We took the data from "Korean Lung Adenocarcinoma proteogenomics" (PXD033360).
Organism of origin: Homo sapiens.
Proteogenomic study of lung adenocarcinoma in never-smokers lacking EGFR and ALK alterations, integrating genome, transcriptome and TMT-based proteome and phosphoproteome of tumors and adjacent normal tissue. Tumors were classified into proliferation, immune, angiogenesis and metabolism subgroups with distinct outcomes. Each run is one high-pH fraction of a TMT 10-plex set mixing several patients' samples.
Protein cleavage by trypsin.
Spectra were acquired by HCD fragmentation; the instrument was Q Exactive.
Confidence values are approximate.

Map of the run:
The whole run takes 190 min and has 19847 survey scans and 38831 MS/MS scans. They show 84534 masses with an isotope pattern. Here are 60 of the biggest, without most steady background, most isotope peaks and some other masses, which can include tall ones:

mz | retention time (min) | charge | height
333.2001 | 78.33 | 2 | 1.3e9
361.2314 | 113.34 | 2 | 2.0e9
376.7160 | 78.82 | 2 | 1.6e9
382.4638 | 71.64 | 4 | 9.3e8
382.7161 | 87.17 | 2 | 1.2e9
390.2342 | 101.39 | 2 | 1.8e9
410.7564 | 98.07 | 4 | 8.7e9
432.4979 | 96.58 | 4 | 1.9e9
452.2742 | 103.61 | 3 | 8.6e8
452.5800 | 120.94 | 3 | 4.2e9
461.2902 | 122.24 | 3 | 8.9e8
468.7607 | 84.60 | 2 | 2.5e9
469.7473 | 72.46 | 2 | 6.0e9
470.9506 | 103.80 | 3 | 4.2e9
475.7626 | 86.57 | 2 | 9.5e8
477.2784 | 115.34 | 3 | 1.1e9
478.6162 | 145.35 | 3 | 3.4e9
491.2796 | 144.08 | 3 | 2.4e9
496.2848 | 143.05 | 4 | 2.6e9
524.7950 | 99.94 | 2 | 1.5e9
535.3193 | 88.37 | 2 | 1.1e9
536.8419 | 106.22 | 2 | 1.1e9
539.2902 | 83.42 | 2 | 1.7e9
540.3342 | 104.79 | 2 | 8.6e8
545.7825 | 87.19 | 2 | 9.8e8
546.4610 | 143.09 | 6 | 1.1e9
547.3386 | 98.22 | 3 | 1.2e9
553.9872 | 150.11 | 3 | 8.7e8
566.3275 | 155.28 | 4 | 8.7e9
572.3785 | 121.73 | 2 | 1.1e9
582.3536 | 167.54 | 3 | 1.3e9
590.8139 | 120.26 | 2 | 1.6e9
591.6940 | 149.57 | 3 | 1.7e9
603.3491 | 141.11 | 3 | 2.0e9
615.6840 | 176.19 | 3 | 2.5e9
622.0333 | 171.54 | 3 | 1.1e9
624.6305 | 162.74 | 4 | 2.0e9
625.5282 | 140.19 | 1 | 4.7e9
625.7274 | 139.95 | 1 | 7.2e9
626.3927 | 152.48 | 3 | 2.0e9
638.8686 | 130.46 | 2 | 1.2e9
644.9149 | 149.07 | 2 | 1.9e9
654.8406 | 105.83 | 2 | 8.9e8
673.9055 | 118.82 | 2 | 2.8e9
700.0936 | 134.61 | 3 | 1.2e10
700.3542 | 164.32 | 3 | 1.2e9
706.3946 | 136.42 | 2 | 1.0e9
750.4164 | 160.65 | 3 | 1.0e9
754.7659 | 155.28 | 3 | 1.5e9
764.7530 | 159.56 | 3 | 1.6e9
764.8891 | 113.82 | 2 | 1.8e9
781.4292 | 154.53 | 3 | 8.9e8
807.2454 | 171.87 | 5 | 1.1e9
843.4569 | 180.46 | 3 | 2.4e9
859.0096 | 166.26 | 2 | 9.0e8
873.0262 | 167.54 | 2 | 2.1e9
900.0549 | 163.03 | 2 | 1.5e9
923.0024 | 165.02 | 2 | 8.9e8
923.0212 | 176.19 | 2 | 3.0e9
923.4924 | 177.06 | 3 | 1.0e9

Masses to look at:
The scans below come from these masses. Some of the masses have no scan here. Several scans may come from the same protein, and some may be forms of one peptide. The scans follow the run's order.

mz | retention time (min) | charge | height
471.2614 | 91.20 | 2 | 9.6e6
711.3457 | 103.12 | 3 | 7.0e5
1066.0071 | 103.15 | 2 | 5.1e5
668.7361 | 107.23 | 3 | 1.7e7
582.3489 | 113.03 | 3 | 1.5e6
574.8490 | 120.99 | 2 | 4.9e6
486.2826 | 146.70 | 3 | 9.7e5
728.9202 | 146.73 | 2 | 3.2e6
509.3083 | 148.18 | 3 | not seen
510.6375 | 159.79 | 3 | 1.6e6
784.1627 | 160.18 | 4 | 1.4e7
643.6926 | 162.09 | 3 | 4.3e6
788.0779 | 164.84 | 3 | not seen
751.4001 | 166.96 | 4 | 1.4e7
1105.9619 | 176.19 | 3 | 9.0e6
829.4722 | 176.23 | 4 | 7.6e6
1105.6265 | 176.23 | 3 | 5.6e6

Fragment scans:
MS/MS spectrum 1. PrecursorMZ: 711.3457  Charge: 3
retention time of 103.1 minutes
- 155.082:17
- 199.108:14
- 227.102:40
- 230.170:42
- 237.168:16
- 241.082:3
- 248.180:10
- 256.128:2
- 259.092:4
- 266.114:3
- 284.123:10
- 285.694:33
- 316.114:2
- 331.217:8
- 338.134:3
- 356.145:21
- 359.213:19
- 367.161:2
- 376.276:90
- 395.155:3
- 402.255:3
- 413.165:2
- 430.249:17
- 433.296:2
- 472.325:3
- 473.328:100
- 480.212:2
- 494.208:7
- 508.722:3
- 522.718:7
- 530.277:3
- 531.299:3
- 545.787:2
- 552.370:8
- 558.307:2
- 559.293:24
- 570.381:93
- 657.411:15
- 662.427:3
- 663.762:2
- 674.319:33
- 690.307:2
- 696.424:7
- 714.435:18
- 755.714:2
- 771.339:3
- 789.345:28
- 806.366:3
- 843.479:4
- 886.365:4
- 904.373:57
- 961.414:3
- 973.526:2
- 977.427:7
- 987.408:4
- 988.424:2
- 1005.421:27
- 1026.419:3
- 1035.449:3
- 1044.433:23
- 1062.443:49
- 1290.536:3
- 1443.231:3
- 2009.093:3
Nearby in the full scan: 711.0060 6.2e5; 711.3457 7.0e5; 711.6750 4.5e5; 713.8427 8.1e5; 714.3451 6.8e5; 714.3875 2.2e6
Annotated peaks: {"376.276": "y(1)", "473.328": "y(2)", "237.168": "y(2)^2+", "570.381": "y(3)", "285.694": "y(3)^2+", "657.411": "y(4)", "714.435": "y(5)", "843.479": "y(6)", "359.213": "b(1)", "430.249": "b(2)", "559.293": "b(3)", "674.319": "b(4)", "789.345": "b(5)", "904.373": "b(6)", "1005.421": "b(7)", "1062.443": "b(8)", "552.370": "y(3)-H2O", "696.424": "y(5)-H2O", "771.339": "b(5)-H2O", "886.365": "b(6)-H2O", "987.408": "b(7)-H2O", "1044.433": "b(8)-H2O", "331.217": "a(1)", "402.255": "a(2)", "531.299": "a(3)", "977.427": "a(7)", "155.082": "internal-GP", "199.108": "internal-PE-CO", "227.102": "internal-PE", "241.082": "internal-EE-H2O", "256.128": "internal-TGP", "259.092": "internal-EE", "266.114": "internal-GPE-H2O", "284.123": "internal-GPE", "316.114": "internal-AED", "338.134": "internal-PEE-H2O", "356.145": "internal-PEE", "413.165": "internal-GPEE", "230.170": "intact tag"}
Suggested sequence: [TMT6plex]-EAEDDDTGPEEGSPPK[TMT6plex] isolated at M+1 - 90%
Source protein: Trans-Golgi network integral membrane protein 2 (TGOLN2, O43493)

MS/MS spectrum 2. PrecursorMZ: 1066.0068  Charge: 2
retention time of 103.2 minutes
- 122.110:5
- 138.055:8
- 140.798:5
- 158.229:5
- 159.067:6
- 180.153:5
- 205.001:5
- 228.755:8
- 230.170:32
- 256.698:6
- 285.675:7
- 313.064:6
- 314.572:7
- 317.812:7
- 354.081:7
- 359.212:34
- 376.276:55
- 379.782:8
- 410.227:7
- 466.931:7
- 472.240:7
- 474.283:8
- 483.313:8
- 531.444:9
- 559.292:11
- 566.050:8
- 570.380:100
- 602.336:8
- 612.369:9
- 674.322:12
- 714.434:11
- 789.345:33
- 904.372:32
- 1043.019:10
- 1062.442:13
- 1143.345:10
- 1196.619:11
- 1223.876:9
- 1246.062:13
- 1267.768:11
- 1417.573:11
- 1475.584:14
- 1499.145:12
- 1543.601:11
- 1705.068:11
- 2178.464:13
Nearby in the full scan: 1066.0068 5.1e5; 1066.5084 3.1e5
Annotated peaks: {"376.276": "y(1)", "570.380": "y(3)", "714.434": "y(5)", "359.212": "b(1)", "559.292": "b(3)", "674.322": "b(4)", "789.345": "b(5)", "904.372": "b(6)", "1062.442": "b(8)", "1417.573": "b(11)", "230.170": "intact tag"}
Suggested sequence: [TMT6plex]-EAEDDDTGPEEGSPPK[TMT6plex] - 99%
Source protein: Trans-Golgi network integral membrane protein 2 (TGOLN2, O43493)

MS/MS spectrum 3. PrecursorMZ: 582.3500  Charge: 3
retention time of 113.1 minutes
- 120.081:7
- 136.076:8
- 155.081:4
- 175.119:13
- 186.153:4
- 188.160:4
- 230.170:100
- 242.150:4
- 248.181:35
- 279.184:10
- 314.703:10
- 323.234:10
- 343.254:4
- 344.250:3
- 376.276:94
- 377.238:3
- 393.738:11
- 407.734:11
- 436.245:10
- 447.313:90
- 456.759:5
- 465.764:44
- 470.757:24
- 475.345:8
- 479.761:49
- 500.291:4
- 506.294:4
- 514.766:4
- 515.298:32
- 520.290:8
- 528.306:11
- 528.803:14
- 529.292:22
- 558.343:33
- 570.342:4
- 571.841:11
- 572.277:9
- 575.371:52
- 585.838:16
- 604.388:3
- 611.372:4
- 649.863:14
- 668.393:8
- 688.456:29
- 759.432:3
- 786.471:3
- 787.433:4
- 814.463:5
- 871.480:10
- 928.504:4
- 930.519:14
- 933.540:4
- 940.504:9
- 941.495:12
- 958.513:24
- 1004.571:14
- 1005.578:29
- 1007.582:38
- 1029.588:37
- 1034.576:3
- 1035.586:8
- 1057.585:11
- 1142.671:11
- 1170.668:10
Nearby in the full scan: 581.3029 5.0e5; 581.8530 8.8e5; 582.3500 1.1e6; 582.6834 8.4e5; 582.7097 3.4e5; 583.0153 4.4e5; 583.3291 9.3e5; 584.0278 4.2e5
Annotated peaks: {"376.276": "y(1)", "447.313": "y(2)", "575.371": "y(3)", "688.456": "y(4)", "314.703": "b(3)^2+", "814.463": "b(5)", "407.734": "b(5)^2+", "871.480": "b(6)", "436.245": "b(6)^2+", "958.513": "b(7)", "479.761": "b(7)^2+", "1057.585": "b(8)", "529.292": "b(8)^2+", "1170.668": "b(9)", "585.838": "b(9)^2+", "649.863": "b(10)^2+", "558.343": "y(3)-NH3", "611.372": "b(3)-NH3", "668.393": "b(4)-NH3", "940.504": "b(7)-H2O", "941.495": "b(7)-NH3", "470.757": "b(7)-H2O^2+", "520.290": "b(8)-H2O^2+", "786.471": "a(5)", "930.519": "a(7)", "1029.588": "a(8)", "1142.671": "a(9)", "242.150": "internal-LQ", "230.170": "intact tag"}
Suggested sequence: [TMT6plex]-RIEGEGSVLQAK[TMT6plex] - 99%
Source protein: Major vault protein (MVP, Q14764)

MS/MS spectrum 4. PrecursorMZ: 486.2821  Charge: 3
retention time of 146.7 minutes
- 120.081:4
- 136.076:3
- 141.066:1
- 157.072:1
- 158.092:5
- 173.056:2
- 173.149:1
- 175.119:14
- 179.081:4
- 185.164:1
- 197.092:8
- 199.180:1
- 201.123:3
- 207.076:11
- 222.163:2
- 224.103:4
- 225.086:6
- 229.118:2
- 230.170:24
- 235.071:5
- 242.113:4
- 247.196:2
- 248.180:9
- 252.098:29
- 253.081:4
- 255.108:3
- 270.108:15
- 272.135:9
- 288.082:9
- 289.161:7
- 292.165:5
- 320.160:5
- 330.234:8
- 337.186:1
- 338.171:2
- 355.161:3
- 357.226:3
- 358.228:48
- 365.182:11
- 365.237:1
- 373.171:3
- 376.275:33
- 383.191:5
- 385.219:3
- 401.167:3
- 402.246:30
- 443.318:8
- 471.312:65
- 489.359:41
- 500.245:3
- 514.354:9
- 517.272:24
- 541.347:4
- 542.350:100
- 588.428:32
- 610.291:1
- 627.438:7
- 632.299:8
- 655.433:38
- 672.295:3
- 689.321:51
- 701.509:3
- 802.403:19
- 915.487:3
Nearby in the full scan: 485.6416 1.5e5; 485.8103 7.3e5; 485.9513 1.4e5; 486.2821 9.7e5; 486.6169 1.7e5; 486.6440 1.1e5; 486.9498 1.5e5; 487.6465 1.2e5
Annotated peaks: {"175.119": "y(1)", "289.161": "y(2)", "402.246": "y(3)", "517.272": "y(4)", "632.299": "y(5)", "689.321": "y(6)", "802.403": "y(7)", "915.487": "y(8)", "358.228": "b(1)", "471.312": "b(2)", "542.350": "b(3)", "655.433": "b(4)", "158.092": "y(1)-NH3", "272.135": "y(2)-NH3", "385.219": "y(3)-NH3", "500.245": "y(4)-NH3", "672.295": "y(6)-NH3", "330.234": "a(1)", "443.318": "a(2)", "514.354": "a(3)", "627.438": "a(4)", "173.056": "internal-GD", "201.123": "internal-DI-CO", "229.118": "internal-DI", "288.082": "internal-GDD", "401.167": "internal-IGDD", "230.170": "intact tag"}
Suggested sequence: [TMT6plex]-QLAIIGDDINR - 99%
Source protein: Bcl-2 homologous antagonist/killer (BAK1, Q16611)

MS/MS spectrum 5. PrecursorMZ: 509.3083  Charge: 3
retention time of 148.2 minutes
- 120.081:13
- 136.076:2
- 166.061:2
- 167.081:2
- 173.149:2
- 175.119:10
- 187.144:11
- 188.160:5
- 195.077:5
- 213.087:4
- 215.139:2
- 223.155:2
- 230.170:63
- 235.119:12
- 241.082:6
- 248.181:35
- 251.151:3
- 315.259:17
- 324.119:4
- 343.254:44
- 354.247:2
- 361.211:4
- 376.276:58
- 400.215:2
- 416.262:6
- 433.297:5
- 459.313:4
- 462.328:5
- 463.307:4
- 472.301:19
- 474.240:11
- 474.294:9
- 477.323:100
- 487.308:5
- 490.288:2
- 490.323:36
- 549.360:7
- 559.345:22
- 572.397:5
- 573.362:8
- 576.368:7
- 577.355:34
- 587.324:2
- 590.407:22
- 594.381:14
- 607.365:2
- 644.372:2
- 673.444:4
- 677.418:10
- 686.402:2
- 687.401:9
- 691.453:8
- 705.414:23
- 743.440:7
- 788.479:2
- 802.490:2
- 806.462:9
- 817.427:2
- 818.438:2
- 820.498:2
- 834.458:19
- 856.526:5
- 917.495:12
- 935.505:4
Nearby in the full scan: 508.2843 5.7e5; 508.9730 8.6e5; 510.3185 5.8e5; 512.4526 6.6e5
Annotated peaks: {"376.276": "y(1)", "477.323": "y(2)", "590.407": "y(3)", "691.453": "y(4)", "820.498": "y(5)", "343.254": "b(1)", "490.323": "b(2)", "577.355": "b(3)", "705.414": "b(4)", "834.458": "b(5)", "935.505": "b(6)", "459.313": "y(2)-H2O", "572.397": "y(3)-H2O", "673.444": "y(4)-H2O", "802.490": "y(5)-H2O", "559.345": "b(3)-H2O", "687.401": "b(4)-H2O", "817.427": "b(5)-NH3", "917.495": "b(6)-H2O", "315.259": "a(1)", "462.328": "a(2)", "549.360": "a(3)", "677.418": "a(4)", "806.462": "a(5)", "187.144": "internal-TL-CO", "215.139": "internal-TL", "120.081": "imm F", "230.170": "intact tag", "818.438": "b(5)-NH3 isotope"}
Suggested sequence: [TMT6plex]-IFSQETLTK[TMT6plex] isolated at M+1 - 99%
Source protein: Prenylcysteine oxidase 1 (PCYOX1, Q9UHG3)

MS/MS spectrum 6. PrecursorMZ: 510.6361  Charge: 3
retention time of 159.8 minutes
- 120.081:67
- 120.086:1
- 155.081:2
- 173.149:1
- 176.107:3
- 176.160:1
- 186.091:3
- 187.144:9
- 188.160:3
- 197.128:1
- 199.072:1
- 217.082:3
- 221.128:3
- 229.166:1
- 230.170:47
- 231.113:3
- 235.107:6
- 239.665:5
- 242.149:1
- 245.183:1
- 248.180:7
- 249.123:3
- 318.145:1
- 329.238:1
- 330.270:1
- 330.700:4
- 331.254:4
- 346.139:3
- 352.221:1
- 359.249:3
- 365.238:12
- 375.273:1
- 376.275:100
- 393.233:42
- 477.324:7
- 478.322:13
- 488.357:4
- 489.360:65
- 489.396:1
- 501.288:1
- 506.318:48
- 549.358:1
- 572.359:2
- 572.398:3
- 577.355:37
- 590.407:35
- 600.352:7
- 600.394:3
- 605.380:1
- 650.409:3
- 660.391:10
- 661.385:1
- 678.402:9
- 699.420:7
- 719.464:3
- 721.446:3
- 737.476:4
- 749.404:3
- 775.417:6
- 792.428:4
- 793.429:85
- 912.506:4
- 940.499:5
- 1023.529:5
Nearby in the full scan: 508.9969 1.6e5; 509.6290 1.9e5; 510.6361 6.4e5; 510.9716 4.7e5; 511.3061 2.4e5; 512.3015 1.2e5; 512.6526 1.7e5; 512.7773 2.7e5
Annotated peaks: {"376.275": "y(1)", "489.360": "y(2)", "245.183": "y(2)^2+", "590.407": "y(3)", "737.476": "y(4)", "393.233": "b(1)", "506.318": "b(2)", "577.355": "b(3)", "678.402": "b(4)", "793.429": "b(5)", "940.499": "b(6)", "359.249": "y(1)-NH3", "572.398": "y(3)-H2O", "719.464": "y(4)-H2O", "660.391": "b(4)-H2O", "775.417": "b(5)-H2O", "1023.529": "b(7)-H2O", "365.238": "a(1)", "478.322": "a(2)", "549.358": "a(3)", "650.409": "a(4)", "912.506": "a(6)", "199.072": "internal-TD-H2O", "217.082": "internal-TD", "221.128": "internal-FT-CO", "231.113": "internal-FT-H2O", "249.123": "internal-FT", "120.081": "imm F", "230.170": "intact tag"}
Suggested sequence: [TMT6plex]-YIATDFTLK[TMT6plex] - 99%
Source protein: Nardilysin (NRDC, O43847)

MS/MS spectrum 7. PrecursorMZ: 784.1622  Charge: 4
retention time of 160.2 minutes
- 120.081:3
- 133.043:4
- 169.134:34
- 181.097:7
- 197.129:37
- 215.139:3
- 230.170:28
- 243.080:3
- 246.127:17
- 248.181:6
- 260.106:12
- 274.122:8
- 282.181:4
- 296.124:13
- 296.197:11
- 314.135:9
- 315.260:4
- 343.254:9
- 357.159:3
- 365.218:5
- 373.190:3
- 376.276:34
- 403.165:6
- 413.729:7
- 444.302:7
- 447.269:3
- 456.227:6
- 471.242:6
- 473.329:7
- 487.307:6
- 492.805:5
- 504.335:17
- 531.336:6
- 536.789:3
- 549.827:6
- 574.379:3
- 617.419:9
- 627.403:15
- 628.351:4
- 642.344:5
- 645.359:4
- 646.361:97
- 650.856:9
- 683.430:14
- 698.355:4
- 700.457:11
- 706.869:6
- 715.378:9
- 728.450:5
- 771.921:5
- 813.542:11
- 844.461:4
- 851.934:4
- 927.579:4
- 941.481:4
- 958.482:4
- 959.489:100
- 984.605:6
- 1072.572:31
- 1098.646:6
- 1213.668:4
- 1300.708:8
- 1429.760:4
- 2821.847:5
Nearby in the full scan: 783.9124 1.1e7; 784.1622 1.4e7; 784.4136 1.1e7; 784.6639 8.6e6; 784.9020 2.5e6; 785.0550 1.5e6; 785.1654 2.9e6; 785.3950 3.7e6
Annotated peaks: {"376.276": "y(1)", "504.335": "y(2)", "617.419": "y(3)", "343.254": "b(1)", "444.302": "b(2)", "531.336": "b(3)", "646.361": "b(4)", "844.461": "b(6)", "959.489": "b(7)", "1072.572": "b(8)", "487.307": "y(2)-NH3", "700.457": "y(4)-CH4SO", "813.542": "y(5)-CH4SO", "927.579": "y(6)-CH4SO", "984.605": "y(7)-CH4SO", "1098.646": "y(8)-CH4SO", "1213.668": "y(9)-CH4SO", "1300.708": "y(10)-CH4SO", "628.351": "b(4)-H2O", "941.481": "b(7)-H2O", "315.260": "a(1)", "169.134": "internal-PV-CO", "197.129": "internal-PV", "246.127": "internal-C[Carbamidomethyl]L-CO", "260.106": "internal-VC[Carbamidomethyl]", "274.122": "internal-C[Carbamidomethyl]L", "296.124": "internal-DPT-H2O", "296.197": "internal-PVV", "314.135": "internal-DPT", "373.190": "internal-VC[Carbamidomethyl]L", "403.165": "internal-C[Carbamidomethyl]LE", "456.227": "internal-PVVC[Carbamidomethyl]", "698.355": "internal-PVVC[Carbamidomethyl]LE", "133.043": "imm C(cam)", "230.170": "intact tag"}
Suggested sequence: [TMT6plex]-LTSDPTDIPVVC[Carbamidomethyl]LESDNGNIM[Oxidation]IQK[TMT6plex] - 90%
Source protein: Ragulator complex protein LAMTOR5 (LAMTOR5, O43504)

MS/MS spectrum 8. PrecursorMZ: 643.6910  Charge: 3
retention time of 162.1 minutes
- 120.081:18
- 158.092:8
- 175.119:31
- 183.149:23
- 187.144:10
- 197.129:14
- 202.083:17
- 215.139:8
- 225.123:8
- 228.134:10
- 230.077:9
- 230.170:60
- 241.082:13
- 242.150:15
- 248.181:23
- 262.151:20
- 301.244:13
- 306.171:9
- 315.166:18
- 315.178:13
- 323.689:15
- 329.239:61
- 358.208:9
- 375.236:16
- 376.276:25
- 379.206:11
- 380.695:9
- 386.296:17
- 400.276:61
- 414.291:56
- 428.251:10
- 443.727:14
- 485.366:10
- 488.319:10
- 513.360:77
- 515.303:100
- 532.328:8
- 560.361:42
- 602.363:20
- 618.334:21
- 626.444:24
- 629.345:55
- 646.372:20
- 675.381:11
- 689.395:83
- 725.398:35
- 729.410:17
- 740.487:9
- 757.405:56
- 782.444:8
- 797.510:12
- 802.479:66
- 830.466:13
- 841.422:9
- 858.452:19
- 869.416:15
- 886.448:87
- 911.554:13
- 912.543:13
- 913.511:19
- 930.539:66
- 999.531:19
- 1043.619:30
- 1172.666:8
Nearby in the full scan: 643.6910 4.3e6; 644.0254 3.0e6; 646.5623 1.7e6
Annotated peaks: {"175.119": "y(1)", "262.151": "y(2)", "375.236": "y(3)", "488.319": "y(4)", "602.363": "y(5)", "689.395": "y(6)", "802.479": "y(7)", "930.539": "y(8)", "1043.619": "y(9)", "1172.666": "y(10)", "329.239": "b(1)", "400.276": "b(2)", "515.303": "b(3)", "629.345": "b(4)", "757.405": "b(5)", "886.448": "b(6)", "999.531": "b(7)", "158.092": "y(1)-NH3", "358.208": "y(3)-NH3", "913.511": "y(8)-NH3", "869.416": "b(6)-NH3", "301.244": "a(1)", "729.410": "a(5)", "858.452": "a(6)", "202.083": "internal-SN", "228.134": "internal-NL", "230.077": "internal-DN", "242.150": "internal-LQ", "315.166": "internal-LSN", "428.251": "internal-LSNL", "230.170": "intact tag"}
Suggested sequence: [TMT6plex]-VADNQELQLSNLLSR - 99%
Source protein: Telomerase-binding protein EST1A (SMG6, Q86US8)

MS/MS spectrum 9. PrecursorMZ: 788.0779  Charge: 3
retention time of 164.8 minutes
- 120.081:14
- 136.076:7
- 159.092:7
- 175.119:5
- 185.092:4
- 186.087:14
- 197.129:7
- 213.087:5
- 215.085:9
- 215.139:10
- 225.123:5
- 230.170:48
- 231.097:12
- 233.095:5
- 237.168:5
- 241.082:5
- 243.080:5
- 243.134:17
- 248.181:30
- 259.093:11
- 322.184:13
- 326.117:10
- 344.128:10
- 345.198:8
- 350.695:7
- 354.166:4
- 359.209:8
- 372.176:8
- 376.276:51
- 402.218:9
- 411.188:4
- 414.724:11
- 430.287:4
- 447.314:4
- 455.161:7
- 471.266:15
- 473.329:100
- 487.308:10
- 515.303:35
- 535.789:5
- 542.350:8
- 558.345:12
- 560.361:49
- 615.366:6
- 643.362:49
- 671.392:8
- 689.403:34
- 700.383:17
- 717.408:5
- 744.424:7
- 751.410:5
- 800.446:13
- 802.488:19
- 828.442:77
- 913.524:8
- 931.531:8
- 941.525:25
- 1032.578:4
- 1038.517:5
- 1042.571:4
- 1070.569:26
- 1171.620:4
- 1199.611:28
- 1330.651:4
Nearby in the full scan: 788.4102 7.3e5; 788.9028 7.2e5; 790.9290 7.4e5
Annotated peaks: {"376.276": "y(1)", "473.329": "y(2)", "237.168": "y(2)^2+", "560.361": "y(3)", "689.403": "y(4)", "802.488": "y(5)", "931.531": "y(6)", "1032.578": "y(7)", "345.198": "b(1)", "402.218": "b(2)", "515.303": "b(3)", "643.362": "b(4)", "700.383": "b(5)", "828.442": "b(6)", "941.525": "b(7)", "1070.569": "b(8)", "1199.611": "b(9)", "1330.651": "b(10)", "542.350": "y(3)-H2O", "671.392": "y(4)-H2O", "913.524": "y(6)-H2O", "487.308": "a(3)", "615.366": "a(4)", "800.446": "a(6)", "1042.571": "a(8)", "1171.620": "a(9)", "185.092": "internal-SP", "186.087": "internal-QG", "213.087": "internal-TE-H2O", "215.085": "internal-MT-H2O", "215.139": "internal-LE-CO", "225.123": "internal-LE-H2O", "231.097": "internal-TE", "233.095": "internal-MT", "241.082": "internal-EE-H2O", "243.134": "internal-LE", "259.093": "internal-EE", "354.166": "internal-LEE-H2O", "372.176": "internal-LEE", "230.170": "intact tag"}
Suggested sequence: [TMT6plex]-DGLQGQLEEMTELESPK[TMT6plex] - 99%
Source protein: Keratinocyte-associated protein 3 (KRTCAP3, Q53RY4) (or a close relative)

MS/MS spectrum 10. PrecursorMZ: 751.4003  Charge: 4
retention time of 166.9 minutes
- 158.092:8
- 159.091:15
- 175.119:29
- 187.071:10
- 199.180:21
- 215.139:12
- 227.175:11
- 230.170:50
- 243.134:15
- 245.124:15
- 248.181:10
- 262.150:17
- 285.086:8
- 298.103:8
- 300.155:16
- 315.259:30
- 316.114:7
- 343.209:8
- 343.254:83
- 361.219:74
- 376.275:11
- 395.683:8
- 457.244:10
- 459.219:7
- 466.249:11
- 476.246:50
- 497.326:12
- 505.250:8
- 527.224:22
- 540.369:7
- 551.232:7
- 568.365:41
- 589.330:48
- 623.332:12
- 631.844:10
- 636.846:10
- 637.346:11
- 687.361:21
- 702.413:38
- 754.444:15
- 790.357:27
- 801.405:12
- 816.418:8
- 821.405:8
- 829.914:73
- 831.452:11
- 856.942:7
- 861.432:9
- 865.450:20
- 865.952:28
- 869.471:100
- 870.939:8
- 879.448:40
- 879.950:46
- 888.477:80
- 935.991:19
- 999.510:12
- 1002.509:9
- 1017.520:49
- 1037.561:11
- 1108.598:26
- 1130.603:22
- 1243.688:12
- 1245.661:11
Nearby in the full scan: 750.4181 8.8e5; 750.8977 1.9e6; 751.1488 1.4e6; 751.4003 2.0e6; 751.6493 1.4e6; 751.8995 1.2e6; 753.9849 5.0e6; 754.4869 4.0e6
Annotated peaks: {"175.119": "y(1)", "262.150": "y(2)", "361.219": "y(3)", "476.246": "y(4)", "589.330": "y(5)", "702.413": "y(6)", "831.452": "y(7)", "888.477": "y(8)", "1017.520": "y(9)", "1130.603": "y(10)", "1243.688": "y(11)", "343.254": "b(1)", "497.326": "b(3)", "568.365": "b(4)", "754.444": "b(5)", "869.471": "b(6)", "1037.561": "b(8)", "1108.598": "b(9)", "1245.661": "b(10)", "623.332": "b(10)^2+", "687.361": "b(11)^2+", "801.405": "b(14)^2+", "829.914": "b(15)^2+", "879.448": "b(16)^2+", "935.991": "b(17)^2+", "158.092": "y(1)-NH3", "245.124": "y(2)-NH3", "343.209": "y(3)-H2O", "459.219": "y(4)-NH3", "999.510": "y(9)-H2O", "821.405": "b(15)-NH3^2+", "870.939": "b(16)-NH3^2+", "315.259": "a(1)", "540.369": "a(4)", "187.071": "internal-EG", "199.180": "internal-LL-CO", "215.139": "internal-LE-CO", "227.175": "internal-LL", "243.134": "internal-LE", "298.103": "internal-EGE-H2O", "300.155": "internal-LEG", "316.114": "internal-EGE", "505.250": "internal-PAAHQ", "527.224": "internal-PGAWD", "159.091": "imm W", "230.170": "intact tag", "879.950": "b(16)^2+ isotope"}
Suggested sequence: [TMT6plex]-LPGAWDPAAHQGGNGVLLEGELIDVSR isolated at M+2 - 99%
Source protein: Arpin (ARPIN, Q7Z6K5)

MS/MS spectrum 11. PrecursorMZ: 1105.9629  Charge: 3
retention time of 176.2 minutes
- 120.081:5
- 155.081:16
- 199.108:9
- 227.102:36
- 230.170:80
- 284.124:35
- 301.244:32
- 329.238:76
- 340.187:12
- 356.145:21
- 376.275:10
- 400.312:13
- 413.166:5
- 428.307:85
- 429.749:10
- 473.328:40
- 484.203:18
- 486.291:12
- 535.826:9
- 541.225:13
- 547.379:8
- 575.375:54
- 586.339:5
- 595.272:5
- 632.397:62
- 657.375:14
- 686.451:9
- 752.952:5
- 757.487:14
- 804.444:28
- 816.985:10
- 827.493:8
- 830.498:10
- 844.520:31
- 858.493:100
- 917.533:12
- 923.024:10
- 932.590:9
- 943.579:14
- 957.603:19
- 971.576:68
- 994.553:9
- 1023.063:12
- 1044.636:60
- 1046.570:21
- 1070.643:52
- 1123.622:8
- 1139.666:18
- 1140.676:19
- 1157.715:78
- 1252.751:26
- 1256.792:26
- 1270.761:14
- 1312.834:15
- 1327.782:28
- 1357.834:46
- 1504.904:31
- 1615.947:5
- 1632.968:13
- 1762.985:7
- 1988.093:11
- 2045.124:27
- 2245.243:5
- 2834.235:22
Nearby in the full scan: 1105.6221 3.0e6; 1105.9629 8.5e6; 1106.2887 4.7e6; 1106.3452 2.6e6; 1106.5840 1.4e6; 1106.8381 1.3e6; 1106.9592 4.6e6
Annotated peaks: {"376.275": "y(1)", "473.328": "y(2)", "686.451": "y(4)", "757.487": "y(5)", "844.520": "y(6)", "957.603": "y(7)", "1044.636": "y(8)", "1157.715": "y(9)", "1256.792": "y(10)", "1357.834": "y(11)", "1504.904": "y(12)", "752.952": "y(12)^2+", "1632.968": "y(13)", "816.985": "y(13)^2+", "1988.093": "y(16)", "994.553": "y(16)^2+", "2045.124": "y(17)", "1023.063": "y(17)^2+", "2245.243": "y(19)", "329.238": "b(1)", "428.307": "b(2)", "575.375": "b(3)", "632.397": "b(4)", "858.493": "b(6)", "971.576": "b(7)", "1070.643": "b(8)", "1270.761": "b(10)", "1327.782": "b(11)", "827.493": "y(6)-NH3", "1615.947": "y(13)-NH3", "1139.666": "b(9)-H2O", "1252.751": "b(10)-H2O", "301.244": "a(1)", "400.312": "a(2)", "547.379": "a(3)", "830.498": "a(6)", "943.579": "a(7)", "155.081": "internal-GP", "199.108": "internal-PE-CO", "227.102": "internal-PE", "284.124": "internal-GPE", "340.187": "internal-PEL", "356.145": "internal-PEE", "413.166": "internal-GPEE", "484.203": "internal-PEEQ", "120.081": "imm F", "230.170": "intact tag", "1140.676": "b(9)-H2O isotope"}
Suggested sequence: [TMT6plex]-VVFGPELVSLGPEEQFTVLSLSAGRPK[TMT6plex] isolated at M+1 - 99%
Source protein: Major vault protein (MVP, Q14764)

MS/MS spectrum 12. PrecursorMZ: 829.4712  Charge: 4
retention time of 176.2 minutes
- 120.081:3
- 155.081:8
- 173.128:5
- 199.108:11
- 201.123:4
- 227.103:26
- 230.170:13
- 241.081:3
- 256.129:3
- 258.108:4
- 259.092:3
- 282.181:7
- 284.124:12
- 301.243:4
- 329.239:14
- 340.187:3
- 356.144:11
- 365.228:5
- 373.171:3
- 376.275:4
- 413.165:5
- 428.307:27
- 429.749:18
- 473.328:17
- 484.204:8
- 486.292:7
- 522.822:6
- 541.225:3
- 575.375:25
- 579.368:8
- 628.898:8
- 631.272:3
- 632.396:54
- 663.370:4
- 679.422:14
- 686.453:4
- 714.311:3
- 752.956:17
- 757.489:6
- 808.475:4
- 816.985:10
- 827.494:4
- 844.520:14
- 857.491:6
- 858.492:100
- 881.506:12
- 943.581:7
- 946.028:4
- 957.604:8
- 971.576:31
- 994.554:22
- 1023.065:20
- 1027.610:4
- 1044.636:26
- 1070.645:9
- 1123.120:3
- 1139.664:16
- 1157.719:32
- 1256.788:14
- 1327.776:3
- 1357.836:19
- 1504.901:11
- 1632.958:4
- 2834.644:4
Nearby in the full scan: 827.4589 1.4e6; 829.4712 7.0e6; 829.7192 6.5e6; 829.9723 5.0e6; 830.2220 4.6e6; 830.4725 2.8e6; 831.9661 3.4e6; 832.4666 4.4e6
Annotated peaks: {"376.275": "y(1)", "473.328": "y(2)", "686.453": "y(4)", "757.489": "y(5)", "844.520": "y(6)", "282.181": "y(6)^3+", "957.604": "y(7)", "1044.636": "y(8)", "522.822": "y(8)^2+", "1157.719": "y(9)", "579.368": "y(9)^2+", "1256.788": "y(10)", "628.898": "y(10)^2+", "1357.836": "y(11)", "679.422": "y(11)^2+", "1504.901": "y(12)", "752.956": "y(12)^2+", "1632.958": "y(13)", "816.985": "y(13)^2+", "881.506": "y(14)^2+", "946.028": "y(15)^2+", "994.554": "y(16)^2+", "663.370": "y(16)^3+", "1023.065": "y(17)^2+", "1123.120": "y(19)^2+", "329.239": "b(1)", "428.307": "b(2)", "575.375": "b(3)", "632.396": "b(4)", "858.492": "b(6)", "971.576": "b(7)", "1070.645": "b(8)", "1327.776": "b(11)", "827.494": "y(6)-NH3", "1027.610": "y(8)-NH3", "808.475": "y(13)-NH3^2+", "1139.664": "b(9)-H2O", "301.243": "a(1)", "943.581": "a(7)", "155.081": "internal-GP", "173.128": "internal-SL-CO", "199.108": "internal-PE-CO", "201.123": "internal-SL", "227.103": "internal-PE", "241.081": "internal-EE-H2O", "258.108": "internal-EQ", "259.092": "internal-EE", "284.124": "internal-GPE", "340.187": "internal-PEL", "356.144": "internal-PEE", "413.165": "internal-GPEE", "484.204": "internal-PEEQ", "631.272": "internal-PEEQF", "120.081": "imm F", "230.170": "intact tag"}
Suggested sequence: [TMT6plex]-VVFGPELVSLGPEEQFTVLSLSAGRPK[TMT6plex] - 99%
Source protein: Major vault protein (MVP, Q14764)

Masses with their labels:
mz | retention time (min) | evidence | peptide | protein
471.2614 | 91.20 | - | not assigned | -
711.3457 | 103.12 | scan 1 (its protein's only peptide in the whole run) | [TMT6plex]-EAEDDDTGPEEGSPPK[TMT6plex] isolated at M+1 | TGOLN2 (rests on one peptide)
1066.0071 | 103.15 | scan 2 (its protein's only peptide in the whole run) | [TMT6plex]-EAEDDDTGPEEGSPPK[TMT6plex] | TGOLN2 (rests on one peptide)
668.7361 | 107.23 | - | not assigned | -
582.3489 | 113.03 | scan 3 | [TMT6plex]-RIEGEGSVLQAK[TMT6plex] | MVP
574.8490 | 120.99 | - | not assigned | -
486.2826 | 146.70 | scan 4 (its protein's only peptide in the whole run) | [TMT6plex]-QLAIIGDDINR | BAK1 (rests on one peptide)
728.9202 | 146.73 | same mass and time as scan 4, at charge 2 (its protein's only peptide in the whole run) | [TMT6plex]-QLAIIGDDINR | BAK1 (rests on one peptide)
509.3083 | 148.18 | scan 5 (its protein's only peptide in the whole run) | [TMT6plex]-IFSQETLTK[TMT6plex] isolated at M+1 | PCYOX1 (rests on one peptide)
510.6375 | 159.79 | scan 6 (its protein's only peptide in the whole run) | [TMT6plex]-YIATDFTLK[TMT6plex] | NRDC (rests on one peptide)
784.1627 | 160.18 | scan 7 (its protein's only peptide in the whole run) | [TMT6plex]-LTSDPTDIPVVC[Carbamidomethyl]LESDNGNIM[Oxidation]IQK[TMT6plex] | LAMTOR5 (rests on one peptide)
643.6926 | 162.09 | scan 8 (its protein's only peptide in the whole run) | [TMT6plex]-VADNQELQLSNLLSR | SMG6 (rests on one peptide)
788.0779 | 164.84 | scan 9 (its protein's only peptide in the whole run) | [TMT6plex]-DGLQGQLEEMTELESPK[TMT6plex] | KRTCAP3 (or a close relative) (rests on one peptide)
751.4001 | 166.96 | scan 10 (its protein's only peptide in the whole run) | [TMT6plex]-LPGAWDPAAHQGGNGVLLEGELIDVSR isolated at M+2 | ARPIN (rests on one peptide)
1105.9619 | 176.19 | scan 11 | [TMT6plex]-VVFGPELVSLGPEEQFTVLSLSAGRPK[TMT6plex] isolated at M+1 | MVP
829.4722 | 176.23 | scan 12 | [TMT6plex]-VVFGPELVSLGPEEQFTVLSLSAGRPK[TMT6plex] | MVP
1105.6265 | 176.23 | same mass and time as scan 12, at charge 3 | [TMT6plex]-VVFGPELVSLGPEEQFTVLSLSAGRPK[TMT6plex] | MVP

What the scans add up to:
- Scans 3, 11 and 12: 2 peptides of Major vault protein (MVP, Q14764). These scans cover residues 480-506 and 734-745 of its 893 residues.